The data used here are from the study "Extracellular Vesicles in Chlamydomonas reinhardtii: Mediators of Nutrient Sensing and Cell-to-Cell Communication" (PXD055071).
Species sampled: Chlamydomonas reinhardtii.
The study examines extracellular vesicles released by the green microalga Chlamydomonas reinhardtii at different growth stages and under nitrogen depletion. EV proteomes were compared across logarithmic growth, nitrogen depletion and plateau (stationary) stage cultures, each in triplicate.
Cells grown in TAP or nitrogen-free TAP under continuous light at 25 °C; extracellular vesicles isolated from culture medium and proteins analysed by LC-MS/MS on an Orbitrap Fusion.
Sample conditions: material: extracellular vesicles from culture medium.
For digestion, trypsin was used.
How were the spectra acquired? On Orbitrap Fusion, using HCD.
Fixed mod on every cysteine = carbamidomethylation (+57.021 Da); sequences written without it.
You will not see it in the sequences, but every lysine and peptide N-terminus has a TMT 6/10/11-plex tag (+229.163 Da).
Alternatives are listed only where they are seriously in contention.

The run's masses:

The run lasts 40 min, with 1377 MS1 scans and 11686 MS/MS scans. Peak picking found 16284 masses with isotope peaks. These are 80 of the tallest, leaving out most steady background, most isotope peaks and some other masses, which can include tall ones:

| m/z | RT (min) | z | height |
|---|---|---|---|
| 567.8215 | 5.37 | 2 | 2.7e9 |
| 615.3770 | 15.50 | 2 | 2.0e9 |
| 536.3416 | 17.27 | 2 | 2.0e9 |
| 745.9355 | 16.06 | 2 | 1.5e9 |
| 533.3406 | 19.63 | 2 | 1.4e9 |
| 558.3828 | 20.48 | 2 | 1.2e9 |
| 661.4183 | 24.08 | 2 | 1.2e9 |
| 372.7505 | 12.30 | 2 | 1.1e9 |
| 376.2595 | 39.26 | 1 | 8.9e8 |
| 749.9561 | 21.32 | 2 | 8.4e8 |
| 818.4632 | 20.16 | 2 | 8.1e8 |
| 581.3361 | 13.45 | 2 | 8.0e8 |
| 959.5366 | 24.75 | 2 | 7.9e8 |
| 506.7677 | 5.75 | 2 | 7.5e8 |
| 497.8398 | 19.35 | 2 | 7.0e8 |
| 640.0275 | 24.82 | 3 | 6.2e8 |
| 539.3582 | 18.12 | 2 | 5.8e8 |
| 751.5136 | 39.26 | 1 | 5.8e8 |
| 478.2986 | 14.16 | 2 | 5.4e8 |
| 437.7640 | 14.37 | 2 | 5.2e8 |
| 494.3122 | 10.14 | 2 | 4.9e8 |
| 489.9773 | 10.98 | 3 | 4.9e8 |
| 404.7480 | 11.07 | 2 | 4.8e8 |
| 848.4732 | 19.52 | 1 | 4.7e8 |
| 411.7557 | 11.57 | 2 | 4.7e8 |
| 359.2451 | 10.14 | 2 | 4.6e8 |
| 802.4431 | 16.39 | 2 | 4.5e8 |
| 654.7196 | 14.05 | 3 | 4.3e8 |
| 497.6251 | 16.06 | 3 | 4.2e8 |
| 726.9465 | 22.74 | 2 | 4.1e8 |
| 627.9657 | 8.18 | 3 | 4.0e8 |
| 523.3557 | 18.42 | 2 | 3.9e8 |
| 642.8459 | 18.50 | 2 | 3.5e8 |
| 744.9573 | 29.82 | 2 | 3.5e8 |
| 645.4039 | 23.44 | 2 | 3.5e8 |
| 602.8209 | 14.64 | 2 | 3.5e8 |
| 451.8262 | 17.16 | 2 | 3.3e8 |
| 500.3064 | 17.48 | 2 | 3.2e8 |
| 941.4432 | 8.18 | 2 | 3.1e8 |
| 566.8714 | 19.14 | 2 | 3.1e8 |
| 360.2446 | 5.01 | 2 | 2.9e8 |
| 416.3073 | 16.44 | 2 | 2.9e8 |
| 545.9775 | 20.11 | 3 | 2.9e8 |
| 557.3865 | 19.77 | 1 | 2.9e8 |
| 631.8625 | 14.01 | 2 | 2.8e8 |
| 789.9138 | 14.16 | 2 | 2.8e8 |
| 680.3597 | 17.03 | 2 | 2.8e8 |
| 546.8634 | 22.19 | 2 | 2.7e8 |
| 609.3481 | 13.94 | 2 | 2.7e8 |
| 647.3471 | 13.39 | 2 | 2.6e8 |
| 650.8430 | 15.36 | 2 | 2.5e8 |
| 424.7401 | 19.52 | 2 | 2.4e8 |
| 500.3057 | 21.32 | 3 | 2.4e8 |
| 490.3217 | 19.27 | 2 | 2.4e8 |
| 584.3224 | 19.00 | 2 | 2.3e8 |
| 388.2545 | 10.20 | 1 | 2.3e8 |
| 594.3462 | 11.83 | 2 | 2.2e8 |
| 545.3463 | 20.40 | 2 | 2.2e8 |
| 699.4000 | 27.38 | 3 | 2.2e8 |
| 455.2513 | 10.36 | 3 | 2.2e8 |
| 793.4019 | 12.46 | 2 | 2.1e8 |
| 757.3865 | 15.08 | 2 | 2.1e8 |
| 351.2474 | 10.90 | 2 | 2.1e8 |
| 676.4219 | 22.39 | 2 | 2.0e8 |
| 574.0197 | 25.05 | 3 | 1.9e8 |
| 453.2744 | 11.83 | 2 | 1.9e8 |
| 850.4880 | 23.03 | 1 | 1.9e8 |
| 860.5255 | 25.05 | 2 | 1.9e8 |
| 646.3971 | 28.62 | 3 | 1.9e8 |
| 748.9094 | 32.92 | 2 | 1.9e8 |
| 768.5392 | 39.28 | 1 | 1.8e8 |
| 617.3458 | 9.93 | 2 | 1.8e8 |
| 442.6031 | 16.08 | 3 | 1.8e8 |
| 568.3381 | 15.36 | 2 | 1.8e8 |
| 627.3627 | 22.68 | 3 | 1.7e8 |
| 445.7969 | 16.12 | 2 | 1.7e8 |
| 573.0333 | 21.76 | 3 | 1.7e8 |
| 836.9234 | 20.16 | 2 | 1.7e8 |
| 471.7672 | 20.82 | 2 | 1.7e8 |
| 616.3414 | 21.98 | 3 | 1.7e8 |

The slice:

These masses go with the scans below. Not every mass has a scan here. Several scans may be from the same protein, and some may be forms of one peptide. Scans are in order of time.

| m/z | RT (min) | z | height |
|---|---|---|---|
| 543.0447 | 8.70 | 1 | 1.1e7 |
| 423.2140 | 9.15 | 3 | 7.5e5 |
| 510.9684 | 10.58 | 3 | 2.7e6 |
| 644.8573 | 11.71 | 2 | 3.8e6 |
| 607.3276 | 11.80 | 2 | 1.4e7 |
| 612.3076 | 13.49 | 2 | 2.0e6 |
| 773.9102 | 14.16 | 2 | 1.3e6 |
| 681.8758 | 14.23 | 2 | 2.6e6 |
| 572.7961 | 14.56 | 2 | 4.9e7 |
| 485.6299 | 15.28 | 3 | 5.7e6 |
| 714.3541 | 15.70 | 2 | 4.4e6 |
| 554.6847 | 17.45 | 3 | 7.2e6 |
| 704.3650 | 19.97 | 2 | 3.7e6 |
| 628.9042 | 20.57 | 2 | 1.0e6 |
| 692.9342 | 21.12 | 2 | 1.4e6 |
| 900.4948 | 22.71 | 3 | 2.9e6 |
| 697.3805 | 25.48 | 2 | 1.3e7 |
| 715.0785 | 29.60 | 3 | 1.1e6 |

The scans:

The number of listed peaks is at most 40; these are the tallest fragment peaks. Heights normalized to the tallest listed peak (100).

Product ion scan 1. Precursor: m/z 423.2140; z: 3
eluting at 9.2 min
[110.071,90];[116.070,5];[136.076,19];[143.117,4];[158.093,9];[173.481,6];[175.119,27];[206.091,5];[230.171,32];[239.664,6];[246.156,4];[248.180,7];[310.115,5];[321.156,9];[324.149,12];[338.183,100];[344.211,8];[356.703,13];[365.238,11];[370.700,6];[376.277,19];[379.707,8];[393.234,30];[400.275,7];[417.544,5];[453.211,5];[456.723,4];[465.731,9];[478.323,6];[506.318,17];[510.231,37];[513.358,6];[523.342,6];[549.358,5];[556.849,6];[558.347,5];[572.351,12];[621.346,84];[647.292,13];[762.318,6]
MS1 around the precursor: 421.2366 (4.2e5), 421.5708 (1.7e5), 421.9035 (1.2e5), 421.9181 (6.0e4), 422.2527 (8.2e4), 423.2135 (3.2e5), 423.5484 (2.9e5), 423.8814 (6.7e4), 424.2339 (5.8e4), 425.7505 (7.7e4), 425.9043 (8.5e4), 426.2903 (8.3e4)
Labelled peaks: [(110.071, "immonium H"), (136.076, "immonium Y"), (158.093, "y1-NH3"), (175.119, "y1"), (230.171, "whole tag"), (310.115, "int DHG"), (321.156, "y2-NH3"), (324.149, "y5++"), (338.183, "y2"), (365.238, "a1"), (370.700, "b4-H2O++"), (379.707, "b4++"), (393.234, "b1"), (453.211, "y3"), (456.723, "b6-H2O++"), (465.731, "b6++"), (478.323, "a2"), (506.318, "b2"), (510.231, "y4"), (621.346, "b3"), (647.292, "y5"), (762.318, "y6")]
Candidate peptides:
1. YIDHGDYR | very high

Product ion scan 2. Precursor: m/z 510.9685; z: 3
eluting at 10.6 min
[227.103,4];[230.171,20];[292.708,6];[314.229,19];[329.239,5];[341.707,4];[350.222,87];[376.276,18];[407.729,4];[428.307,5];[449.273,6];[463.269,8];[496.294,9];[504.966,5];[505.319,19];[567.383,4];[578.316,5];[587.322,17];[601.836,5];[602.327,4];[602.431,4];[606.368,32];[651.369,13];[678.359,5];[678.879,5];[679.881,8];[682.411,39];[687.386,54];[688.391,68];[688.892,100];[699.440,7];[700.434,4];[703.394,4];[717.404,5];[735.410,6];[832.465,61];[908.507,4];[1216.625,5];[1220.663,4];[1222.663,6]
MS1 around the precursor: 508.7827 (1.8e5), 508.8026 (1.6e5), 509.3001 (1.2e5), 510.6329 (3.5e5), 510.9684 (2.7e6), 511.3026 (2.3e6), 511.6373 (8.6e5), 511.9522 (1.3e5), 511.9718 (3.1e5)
Labelled peaks: [(227.103, "int PE"), (230.171, "whole tag"), (292.708, "b3++"), (329.239, "b1"), (341.707, "b4-NH3++"), (350.222, "b4++"), (376.276, "y1"), (407.729, "y5-H2O++"), (428.307, "b2"), (463.269, "b6++"), (504.966, "parent-H2O+++"), (505.319, "y2"), (567.383, "b3-NH3"), (578.316, "b8++"), (601.836, "y8++"), (606.368, "y3"), (682.411, "b4-NH3"), (699.440, "b4"), (717.404, "y4-H2O"), (735.410, "y4"), (832.465, "y5"), (908.507, "b6-NH3")]
Candidate peptides:
1. VVRDPETEK | very high

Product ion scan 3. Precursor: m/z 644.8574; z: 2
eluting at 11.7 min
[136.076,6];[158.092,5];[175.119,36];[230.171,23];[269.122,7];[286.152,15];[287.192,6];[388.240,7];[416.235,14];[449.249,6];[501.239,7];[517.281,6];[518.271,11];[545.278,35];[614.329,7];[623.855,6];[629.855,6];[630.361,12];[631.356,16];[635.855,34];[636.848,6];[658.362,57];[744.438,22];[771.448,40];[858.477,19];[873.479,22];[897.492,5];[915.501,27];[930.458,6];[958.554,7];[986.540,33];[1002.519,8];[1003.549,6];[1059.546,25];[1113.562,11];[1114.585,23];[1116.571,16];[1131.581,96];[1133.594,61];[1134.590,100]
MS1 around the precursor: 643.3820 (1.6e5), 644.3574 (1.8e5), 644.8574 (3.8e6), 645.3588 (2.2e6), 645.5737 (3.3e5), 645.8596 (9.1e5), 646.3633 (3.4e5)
Labelled peaks: [(158.092, "y1-NH3"), (175.119, "y1"), (230.171, "whole tag"), (286.152, "y2-NH3"), (287.192, "b1"), (388.240, "a2"), (416.235, "b2"), (501.239, "y5-NH3"), (517.281, "a3"), (518.271, "y5"), (545.278, "b3"), (614.329, "y6-NH3"), (631.356, "y6"), (635.855, "parent-H2O++"), (658.362, "b4"), (744.438, "y7"), (771.448, "b5"), (858.477, "b6"), (873.479, "y8"), (897.492, "b7-H2O"), (915.501, "b7"), (986.540, "b8"), (1002.519, "y9"), (1114.585, "b9")]
Candidate peptides:
1. GEEIISGAQR | very high

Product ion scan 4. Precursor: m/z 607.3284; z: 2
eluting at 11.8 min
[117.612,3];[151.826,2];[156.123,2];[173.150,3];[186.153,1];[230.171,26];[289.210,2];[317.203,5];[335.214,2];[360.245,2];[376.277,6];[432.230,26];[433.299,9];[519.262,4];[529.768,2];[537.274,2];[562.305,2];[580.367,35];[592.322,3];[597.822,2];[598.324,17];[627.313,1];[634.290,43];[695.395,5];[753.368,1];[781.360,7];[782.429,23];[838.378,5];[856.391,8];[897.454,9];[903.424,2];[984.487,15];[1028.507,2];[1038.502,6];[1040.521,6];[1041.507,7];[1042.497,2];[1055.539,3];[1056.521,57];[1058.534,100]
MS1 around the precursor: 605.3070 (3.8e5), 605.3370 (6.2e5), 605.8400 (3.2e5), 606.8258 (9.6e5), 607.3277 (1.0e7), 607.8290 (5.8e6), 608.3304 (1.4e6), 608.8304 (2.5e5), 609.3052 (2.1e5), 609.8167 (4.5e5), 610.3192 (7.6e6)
Labelled peaks: [(230.171, "whole tag"), (289.210, "a1"), (317.203, "b1"), (376.277, "y1"), (432.230, "b2"), (433.299, "y2"), (519.262, "b3"), (580.367, "y3"), (598.324, "parent-H2O++"), (634.290, "b4"), (695.395, "y4"), (753.368, "a5"), (781.360, "b5"), (782.429, "y5"), (838.378, "b6"), (897.454, "y6")]
Candidate peptides:
1. SDSDFGK | very high

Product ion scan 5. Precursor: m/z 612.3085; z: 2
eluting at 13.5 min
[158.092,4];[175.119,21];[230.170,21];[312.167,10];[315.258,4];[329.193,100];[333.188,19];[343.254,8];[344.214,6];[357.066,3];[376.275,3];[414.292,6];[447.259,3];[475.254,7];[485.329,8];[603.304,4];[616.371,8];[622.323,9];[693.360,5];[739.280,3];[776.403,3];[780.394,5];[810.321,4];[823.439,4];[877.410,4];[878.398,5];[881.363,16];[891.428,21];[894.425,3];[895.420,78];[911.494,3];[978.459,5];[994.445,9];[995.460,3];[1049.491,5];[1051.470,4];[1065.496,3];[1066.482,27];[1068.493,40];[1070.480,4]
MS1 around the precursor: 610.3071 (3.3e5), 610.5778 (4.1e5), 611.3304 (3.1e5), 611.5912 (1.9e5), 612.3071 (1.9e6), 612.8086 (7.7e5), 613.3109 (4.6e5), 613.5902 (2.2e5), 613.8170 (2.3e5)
Labelled peaks: [(158.092, "y1-NH3"), (175.119, "y1"), (230.170, "whole tag"), (315.258, "a1"), (333.188, "y3"), (343.254, "b1"), (414.292, "b2"), (485.329, "b3"), (603.304, "parent-H2O++"), (616.371, "b4"), (739.280, "y6"), (776.403, "b5"), (810.321, "y7"), (881.363, "y8"), (891.428, "b6"), (978.459, "b7"), (1049.491, "b8")]
Candidate peptides:
1. LAAMCDSAR | very high
Probable co-eluting peptide: NMFASNPGR, charge 2, m/z 611.81; its peaks: y3 329.193, b2 475.254, b3 622.323, b4 693.360, b5 780.394

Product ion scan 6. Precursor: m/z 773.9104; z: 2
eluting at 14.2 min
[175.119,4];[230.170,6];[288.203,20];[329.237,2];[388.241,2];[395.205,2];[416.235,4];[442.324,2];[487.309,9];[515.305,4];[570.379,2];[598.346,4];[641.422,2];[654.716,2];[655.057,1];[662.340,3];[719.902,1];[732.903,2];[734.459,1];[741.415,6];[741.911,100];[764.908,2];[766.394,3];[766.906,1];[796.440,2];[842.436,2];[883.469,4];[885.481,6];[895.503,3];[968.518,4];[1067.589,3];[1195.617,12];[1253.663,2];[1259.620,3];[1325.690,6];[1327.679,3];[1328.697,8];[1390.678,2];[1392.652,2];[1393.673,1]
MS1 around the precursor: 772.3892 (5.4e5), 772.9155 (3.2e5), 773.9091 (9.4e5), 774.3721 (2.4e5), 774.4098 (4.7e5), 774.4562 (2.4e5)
Labelled peaks: [(175.119, "y1"), (230.170, "whole tag"), (288.203, "y2"), (388.241, "a2"), (416.235, "b2"), (487.309, "a3"), (515.305, "b3"), (598.346, "b4-CH4SO"), (662.340, "b4"), (741.911, "parent-CH4SO++"), (764.908, "parent-H2O++"), (796.440, "b6-CH4SO"), (842.436, "b6-H2O"), (885.481, "y8"), (968.518, "y9-CH4SO"), (1067.589, "y10-CH4SO"), (1195.617, "b10-CH4SO"), (1259.620, "b10")]
Candidate peptides:
1. GEVM(+15.99)PTVGQDLR | high

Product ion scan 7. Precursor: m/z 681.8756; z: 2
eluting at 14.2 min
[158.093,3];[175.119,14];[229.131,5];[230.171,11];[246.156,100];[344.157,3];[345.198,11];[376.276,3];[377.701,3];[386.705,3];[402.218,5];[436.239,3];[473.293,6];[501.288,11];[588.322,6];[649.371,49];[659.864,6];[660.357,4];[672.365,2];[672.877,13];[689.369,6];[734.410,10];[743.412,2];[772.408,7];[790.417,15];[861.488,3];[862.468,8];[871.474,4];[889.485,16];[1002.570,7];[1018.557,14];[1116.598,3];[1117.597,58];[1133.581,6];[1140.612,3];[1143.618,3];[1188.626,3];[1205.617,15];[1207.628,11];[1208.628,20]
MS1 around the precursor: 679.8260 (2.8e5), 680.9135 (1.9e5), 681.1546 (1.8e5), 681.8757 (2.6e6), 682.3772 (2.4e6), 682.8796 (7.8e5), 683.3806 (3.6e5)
Labelled peaks: [(158.093, "y1-NH3"), (175.119, "y1"), (229.131, "y2-NH3"), (230.171, "whole tag"), (246.156, "y2"), (344.157, "y3-NH3"), (345.198, "b1"), (402.218, "b2"), (473.293, "a3"), (501.288, "b3"), (588.322, "b4"), (672.877, "parent-H2O++"), (689.369, "b5"), (772.408, "b6-H2O"), (790.417, "b6"), (861.488, "a7"), (862.468, "y8"), (871.474, "b7-H2O"), (889.485, "b7"), (1002.570, "b8"), (1018.557, "y10"), (1117.597, "b9"), (1188.626, "b10")]
Candidate peptides:
1. DGVSTTVIDAR | very high

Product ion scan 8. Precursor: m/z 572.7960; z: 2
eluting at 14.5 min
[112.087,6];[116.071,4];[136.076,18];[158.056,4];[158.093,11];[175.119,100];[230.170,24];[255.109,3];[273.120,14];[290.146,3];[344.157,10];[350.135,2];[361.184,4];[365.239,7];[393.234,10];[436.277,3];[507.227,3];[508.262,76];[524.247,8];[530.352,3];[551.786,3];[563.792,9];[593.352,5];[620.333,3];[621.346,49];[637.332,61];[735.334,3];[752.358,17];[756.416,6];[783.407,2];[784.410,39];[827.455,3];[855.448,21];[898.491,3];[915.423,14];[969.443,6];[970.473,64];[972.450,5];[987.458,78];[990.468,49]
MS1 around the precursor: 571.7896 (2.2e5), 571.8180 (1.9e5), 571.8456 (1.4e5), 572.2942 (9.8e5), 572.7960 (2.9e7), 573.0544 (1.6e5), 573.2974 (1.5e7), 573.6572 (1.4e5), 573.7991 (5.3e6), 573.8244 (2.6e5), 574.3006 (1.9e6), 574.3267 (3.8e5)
Labelled peaks: [(112.087, "immonium R-NH3"), (136.076, "immonium Y"), (158.093, "y1-NH3"), (175.119, "y1"), (230.170, "whole tag"), (273.120, "y2-NH3"), (290.146, "y2"), (344.157, "y3-NH3"), (350.135, "int YAD"), (361.184, "y3"), (365.239, "a1"), (393.234, "b1"), (508.262, "b2"), (524.247, "y4"), (563.792, "parent-H2O++"), (593.352, "a3"), (621.346, "b3"), (637.332, "y5"), (735.334, "y6-NH3"), (752.358, "y6"), (756.416, "a4"), (784.410, "b4"), (827.455, "a5"), (855.448, "b5"), (970.473, "b6")]
Candidate peptides:
1. YDIYADR | very high

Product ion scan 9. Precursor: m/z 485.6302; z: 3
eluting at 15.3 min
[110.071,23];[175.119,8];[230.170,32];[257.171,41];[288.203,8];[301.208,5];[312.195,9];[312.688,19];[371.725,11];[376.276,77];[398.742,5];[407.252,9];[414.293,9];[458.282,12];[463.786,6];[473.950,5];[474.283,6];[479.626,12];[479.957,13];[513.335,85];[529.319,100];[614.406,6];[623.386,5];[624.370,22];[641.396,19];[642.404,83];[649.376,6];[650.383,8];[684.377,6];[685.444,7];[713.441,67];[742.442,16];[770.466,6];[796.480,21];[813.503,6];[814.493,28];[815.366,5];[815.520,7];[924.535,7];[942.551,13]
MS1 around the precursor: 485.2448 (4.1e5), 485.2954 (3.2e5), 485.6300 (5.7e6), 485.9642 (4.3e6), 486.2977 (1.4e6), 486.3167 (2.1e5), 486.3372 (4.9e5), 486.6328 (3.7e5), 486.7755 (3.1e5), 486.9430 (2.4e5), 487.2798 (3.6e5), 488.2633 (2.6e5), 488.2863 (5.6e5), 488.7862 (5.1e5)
Labelled peaks: [(110.071, "immonium H"), (230.170, "whole tag"), (257.171, "y2++"), (301.208, "b1"), (312.688, "y3-NH3++"), (371.725, "y4++"), (376.276, "y1"), (414.293, "b2"), (463.786, "y6++"), (479.626, "parent-H2O+++"), (479.957, "parent-NH3+++"), (513.335, "y2"), (529.319, "b3"), (614.406, "a4"), (623.386, "y3-H2O"), (624.370, "y3-NH3"), (641.396, "y3"), (642.404, "b4"), (685.444, "a5"), (713.441, "b5"), (742.442, "y4"), (796.480, "b6-H2O"), (814.493, "b6"), (924.535, "b7-H2O"), (942.551, "b7")]
Candidate peptides:
1. ALDLATQHK | very high

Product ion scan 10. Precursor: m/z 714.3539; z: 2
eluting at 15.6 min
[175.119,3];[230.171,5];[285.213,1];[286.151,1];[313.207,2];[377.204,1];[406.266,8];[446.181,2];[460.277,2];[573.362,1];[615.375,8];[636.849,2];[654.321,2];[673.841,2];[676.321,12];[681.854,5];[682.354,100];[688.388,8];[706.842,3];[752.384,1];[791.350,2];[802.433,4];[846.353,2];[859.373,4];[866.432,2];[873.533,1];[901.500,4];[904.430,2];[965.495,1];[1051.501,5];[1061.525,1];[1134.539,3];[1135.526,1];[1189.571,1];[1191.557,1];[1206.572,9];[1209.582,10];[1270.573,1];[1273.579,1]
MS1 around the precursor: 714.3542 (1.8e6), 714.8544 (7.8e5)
Labelled peaks: [(175.119, "y1"), (230.171, "whole tag"), (286.151, "y2-NH3"), (377.204, "b1"), (446.181, "y3-NH3"), (460.277, "b2-CH4SO"), (573.362, "b3-CH4SO"), (676.321, "y5"), (682.354, "parent-CH4SO++"), (688.388, "b4-CH4SO"), (752.384, "b4"), (791.350, "y6"), (802.433, "b5-CH4SO"), (866.432, "b5"), (901.500, "b6-CH4SO"), (904.430, "y7"), (965.495, "b6"), (1051.501, "y8"), (1061.525, "b7-CH4SO")]
Candidate peptides:
1. M(+15.99)FIDNVCQR | high

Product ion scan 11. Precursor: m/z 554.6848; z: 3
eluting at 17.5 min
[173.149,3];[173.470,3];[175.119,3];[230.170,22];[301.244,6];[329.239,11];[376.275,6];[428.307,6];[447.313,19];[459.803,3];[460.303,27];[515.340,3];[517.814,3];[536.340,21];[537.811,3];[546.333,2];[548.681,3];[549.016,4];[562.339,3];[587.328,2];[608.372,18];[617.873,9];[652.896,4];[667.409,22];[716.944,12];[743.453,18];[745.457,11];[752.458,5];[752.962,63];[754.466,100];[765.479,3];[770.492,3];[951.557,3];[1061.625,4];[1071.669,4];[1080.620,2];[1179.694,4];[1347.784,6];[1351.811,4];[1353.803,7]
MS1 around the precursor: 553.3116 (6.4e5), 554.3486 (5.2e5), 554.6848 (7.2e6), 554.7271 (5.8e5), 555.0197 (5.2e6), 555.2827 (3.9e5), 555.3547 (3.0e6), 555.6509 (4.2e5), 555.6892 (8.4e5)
Labelled peaks: [(230.170, "whole tag"), (301.244, "a1"), (329.239, "b1"), (376.275, "y1"), (428.307, "b2"), (447.313, "y2"), (460.303, "y4++"), (515.340, "b3"), (517.814, "y5++"), (548.681, "parent-H2O+++"), (549.016, "parent-H2O+++ M+1"), (562.339, "y3"), (608.372, "b7++"), (617.873, "y7++"), (667.409, "y8++"), (743.453, "b5")]
Candidate peptides:
1. VVSIDKDAK | very high

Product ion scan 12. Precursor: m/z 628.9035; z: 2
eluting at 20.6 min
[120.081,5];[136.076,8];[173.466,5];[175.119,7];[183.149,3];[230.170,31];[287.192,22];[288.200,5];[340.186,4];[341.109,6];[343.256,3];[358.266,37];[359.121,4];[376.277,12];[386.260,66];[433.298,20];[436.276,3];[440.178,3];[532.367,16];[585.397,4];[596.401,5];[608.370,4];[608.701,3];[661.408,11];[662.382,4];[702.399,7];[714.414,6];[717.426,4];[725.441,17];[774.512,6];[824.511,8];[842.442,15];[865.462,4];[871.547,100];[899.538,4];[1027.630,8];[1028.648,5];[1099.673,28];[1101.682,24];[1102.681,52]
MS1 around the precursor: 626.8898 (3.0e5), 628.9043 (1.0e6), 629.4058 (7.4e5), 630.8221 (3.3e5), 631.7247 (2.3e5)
Labelled peaks: [(230.170, "whole tag"), (287.192, "b1"), (340.186, "int PLE"), (358.266, "a2"), (376.277, "y1"), (386.260, "b2"), (433.298, "y2"), (436.276, "y6++"), (532.367, "y3"), (596.401, "b4"), (661.408, "y4"), (725.441, "b5"), (824.511, "b6"), (871.547, "y6")]
Candidate peptides:
1. GVPLEVGK | very high

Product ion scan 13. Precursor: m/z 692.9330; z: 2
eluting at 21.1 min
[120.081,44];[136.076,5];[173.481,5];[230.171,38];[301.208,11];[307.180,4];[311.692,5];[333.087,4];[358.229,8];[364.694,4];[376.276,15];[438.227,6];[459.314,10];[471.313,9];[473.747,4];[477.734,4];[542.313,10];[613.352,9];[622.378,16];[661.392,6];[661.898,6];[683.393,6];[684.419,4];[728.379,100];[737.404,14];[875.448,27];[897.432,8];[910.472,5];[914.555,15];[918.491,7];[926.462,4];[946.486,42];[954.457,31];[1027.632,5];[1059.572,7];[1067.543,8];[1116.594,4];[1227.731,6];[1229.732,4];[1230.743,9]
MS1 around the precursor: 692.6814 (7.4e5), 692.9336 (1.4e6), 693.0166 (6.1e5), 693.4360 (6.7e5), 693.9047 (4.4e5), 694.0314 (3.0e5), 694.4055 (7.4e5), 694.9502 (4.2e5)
Labelled peaks: [(230.171, "whole tag"), (358.229, "b1"), (376.276, "y1"), (471.313, "b2"), (683.393, "b4"), (684.419, "parent-NH3++"), (914.555, "y6"), (1027.632, "y7")]
Candidate peptides:
1. QLPDVVQK | high

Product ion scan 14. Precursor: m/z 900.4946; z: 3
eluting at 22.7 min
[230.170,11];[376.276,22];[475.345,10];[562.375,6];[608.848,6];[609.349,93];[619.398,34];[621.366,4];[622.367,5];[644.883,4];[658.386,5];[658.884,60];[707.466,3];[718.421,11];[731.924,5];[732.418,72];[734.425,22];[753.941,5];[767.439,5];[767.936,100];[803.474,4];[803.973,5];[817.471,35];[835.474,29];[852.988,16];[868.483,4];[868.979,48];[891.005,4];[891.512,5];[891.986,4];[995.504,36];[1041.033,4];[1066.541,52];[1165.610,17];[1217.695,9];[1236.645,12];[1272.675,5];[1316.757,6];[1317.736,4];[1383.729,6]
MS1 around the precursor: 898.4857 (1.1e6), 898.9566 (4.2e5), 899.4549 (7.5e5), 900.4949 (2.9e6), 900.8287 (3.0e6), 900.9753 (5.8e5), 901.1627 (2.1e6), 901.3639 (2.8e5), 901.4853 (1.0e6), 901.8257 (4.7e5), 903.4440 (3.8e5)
Labelled peaks: [(230.170, "whole tag"), (376.276, "y1"), (475.345, "y2"), (562.375, "y3"), (609.349, "b8++"), (619.398, "y4"), (658.884, "b9++"), (732.418, "b10++"), (734.425, "y5"), (767.936, "b11++"), (817.471, "b12++"), (835.474, "y6"), (852.988, "b13++"), (995.504, "y7"), (1041.033, "b16++"), (1066.541, "y8"), (1165.610, "y9"), (1217.695, "b8"), (1236.645, "y10"), (1316.757, "b9")]
Candidate peptides:
1. KTQAGGTDVFAVACTDGSVK | very high

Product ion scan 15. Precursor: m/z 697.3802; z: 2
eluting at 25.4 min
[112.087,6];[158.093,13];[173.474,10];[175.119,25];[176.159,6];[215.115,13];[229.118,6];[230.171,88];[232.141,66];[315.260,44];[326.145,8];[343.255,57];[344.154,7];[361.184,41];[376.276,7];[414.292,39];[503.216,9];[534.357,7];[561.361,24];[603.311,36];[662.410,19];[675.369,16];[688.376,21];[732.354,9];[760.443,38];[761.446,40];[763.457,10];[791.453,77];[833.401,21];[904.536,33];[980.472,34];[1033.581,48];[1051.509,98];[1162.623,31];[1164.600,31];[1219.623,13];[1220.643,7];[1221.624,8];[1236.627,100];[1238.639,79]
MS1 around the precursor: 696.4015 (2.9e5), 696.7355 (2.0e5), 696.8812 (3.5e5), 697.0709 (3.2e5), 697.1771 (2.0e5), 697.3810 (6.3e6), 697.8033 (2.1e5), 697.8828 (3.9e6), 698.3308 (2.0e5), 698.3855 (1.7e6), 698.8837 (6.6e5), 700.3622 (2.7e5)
Labelled peaks: [(112.087, "immonium R-NH3"), (158.093, "y1-NH3"), (175.119, "y1"), (215.115, "y2-NH3"), (230.171, "whole tag"), (232.141, "y2"), (315.260, "a1"), (343.255, "b1"), (344.154, "y3-NH3"), (361.184, "y3"), (414.292, "b2"), (561.361, "b3"), (603.311, "y5"), (662.410, "b4"), (688.376, "parent-H2O++"), (732.354, "y6"), (763.457, "a5"), (791.453, "b5"), (833.401, "y7"), (904.536, "b6"), (980.472, "y8"), (1033.581, "b7"), (1051.509, "y9"), (1162.623, "b8")]
Candidate peptides:
1. IAFTELEEGR | very high

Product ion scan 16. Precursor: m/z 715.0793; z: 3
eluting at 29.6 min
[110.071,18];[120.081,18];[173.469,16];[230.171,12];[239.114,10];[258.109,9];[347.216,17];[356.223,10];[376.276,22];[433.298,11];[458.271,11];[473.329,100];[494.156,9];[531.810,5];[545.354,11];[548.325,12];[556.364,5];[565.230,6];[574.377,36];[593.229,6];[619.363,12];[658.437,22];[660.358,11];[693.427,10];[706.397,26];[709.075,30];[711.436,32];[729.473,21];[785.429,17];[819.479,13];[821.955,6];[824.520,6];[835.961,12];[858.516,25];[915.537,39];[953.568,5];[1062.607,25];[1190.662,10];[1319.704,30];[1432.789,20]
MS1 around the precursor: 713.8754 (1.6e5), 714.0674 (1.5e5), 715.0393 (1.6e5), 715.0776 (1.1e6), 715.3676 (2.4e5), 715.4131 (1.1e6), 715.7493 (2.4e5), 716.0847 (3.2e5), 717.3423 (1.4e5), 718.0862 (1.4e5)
Labelled peaks: [(110.071, "immonium H"), (120.081, "immonium F"), (230.171, "whole tag"), (239.114, "int HT"), (258.109, "int QE"), (347.216, "y4-H2O++"), (356.223, "y4++"), (376.276, "y1"), (473.329, "y2"), (545.354, "b3"), (556.364, "y3-H2O"), (574.377, "y3"), (658.437, "b4"), (693.427, "y4-H2O"), (709.075, "parent-H2O+++"), (711.436, "y4"), (729.473, "b5"), (785.429, "b12++"), (824.520, "y5"), (835.961, "b13++"), (858.516, "b6"), (915.537, "b7"), (953.568, "y6"), (1062.607, "b8"), (1190.662, "b9"), (1319.704, "b10"), (1432.789, "b11")]
Candidate peptides:
1. TTLLAEGFQEIHTPK | very high

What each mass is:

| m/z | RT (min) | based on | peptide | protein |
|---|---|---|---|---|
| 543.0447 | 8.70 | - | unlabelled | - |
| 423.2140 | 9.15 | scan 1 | YIDHGDYR | dxs |
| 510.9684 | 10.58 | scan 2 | VVRDPETEK | phosphoenolpyruvate carboxykinase (ATP) (A8J0N7) |
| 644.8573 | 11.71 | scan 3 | GEEIISGAQR | aspartate--tRNA ligase (A8J1X8) |
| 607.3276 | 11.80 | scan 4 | SDSDFGK | Intraflagellar transport protein 80 (A5Z0S9) |
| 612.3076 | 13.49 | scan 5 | LAAMCDSAR | Intraflagellar transport protein 80 (A5Z0S9) |
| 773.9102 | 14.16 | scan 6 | GEVM(+15.99)PTVGQDLR | aspartate--tRNA ligase (A8J1X8) |
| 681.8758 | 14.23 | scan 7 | DGVSTTVIDAR | dxs |
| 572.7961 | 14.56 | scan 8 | YDIYADR | C-type lectin domain-containing protein (A0A2K3DW02) |
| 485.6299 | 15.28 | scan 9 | ALDLATQHK | Intraflagellar transport protein 80 (A5Z0S9) |
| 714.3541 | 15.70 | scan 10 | M(+15.99)FIDNVCQR | C-type lectin domain-containing protein (A0A2K3DW02) |
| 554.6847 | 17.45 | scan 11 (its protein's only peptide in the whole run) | VVSIDKDAK | EZY10 (rests on one peptide) |
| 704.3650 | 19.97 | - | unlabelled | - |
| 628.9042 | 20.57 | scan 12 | GVPLEVGK | dxs |
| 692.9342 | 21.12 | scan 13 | QLPDVVQK | dxs |
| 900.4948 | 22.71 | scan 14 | KTQAGGTDVFAVACTDGSVK | Intraflagellar transport protein 80 (A5Z0S9) |
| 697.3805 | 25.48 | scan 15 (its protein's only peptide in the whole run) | IAFTELEEGR | S1 motif domain-containing protein (A0A2K3DL30) (rests on one peptide) |
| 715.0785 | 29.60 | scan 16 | TTLLAEGFQEIHTPK | aspartate--tRNA ligase (A8J1X8) |

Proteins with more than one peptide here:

- Scans 1, 7, 12 and 13: 4 peptides of 1-deoxy-D-xylulose-5-phosphate synthase (dxs, O81954). These scans cover residues 298-305, 582-589, 621-631 and 691-698 of its 735 residues.
- Scans 3, 6 and 16: 3 peptides of aspartate--tRNA ligase (CHLRE_06g279150v5, A8J1X8). These scans cover residues 213-224, 253-267 and 466-475 of its 545 residues.
- Scans 4, 5, 9 and 14: 4 peptides of Intraflagellar transport protein 80 (CHLRE_03g204150v5, A5Z0S9). These scans cover residues 69-88, 500-508, 548-554 and 696-704 of its 765 residues.
- Scans 8 and 10: 2 peptides of C-type lectin domain-containing protein (CHLRE_03g155750v5, A0A2K3DW02). These scans cover residues 115-123 and 492-498 of its 629 residues.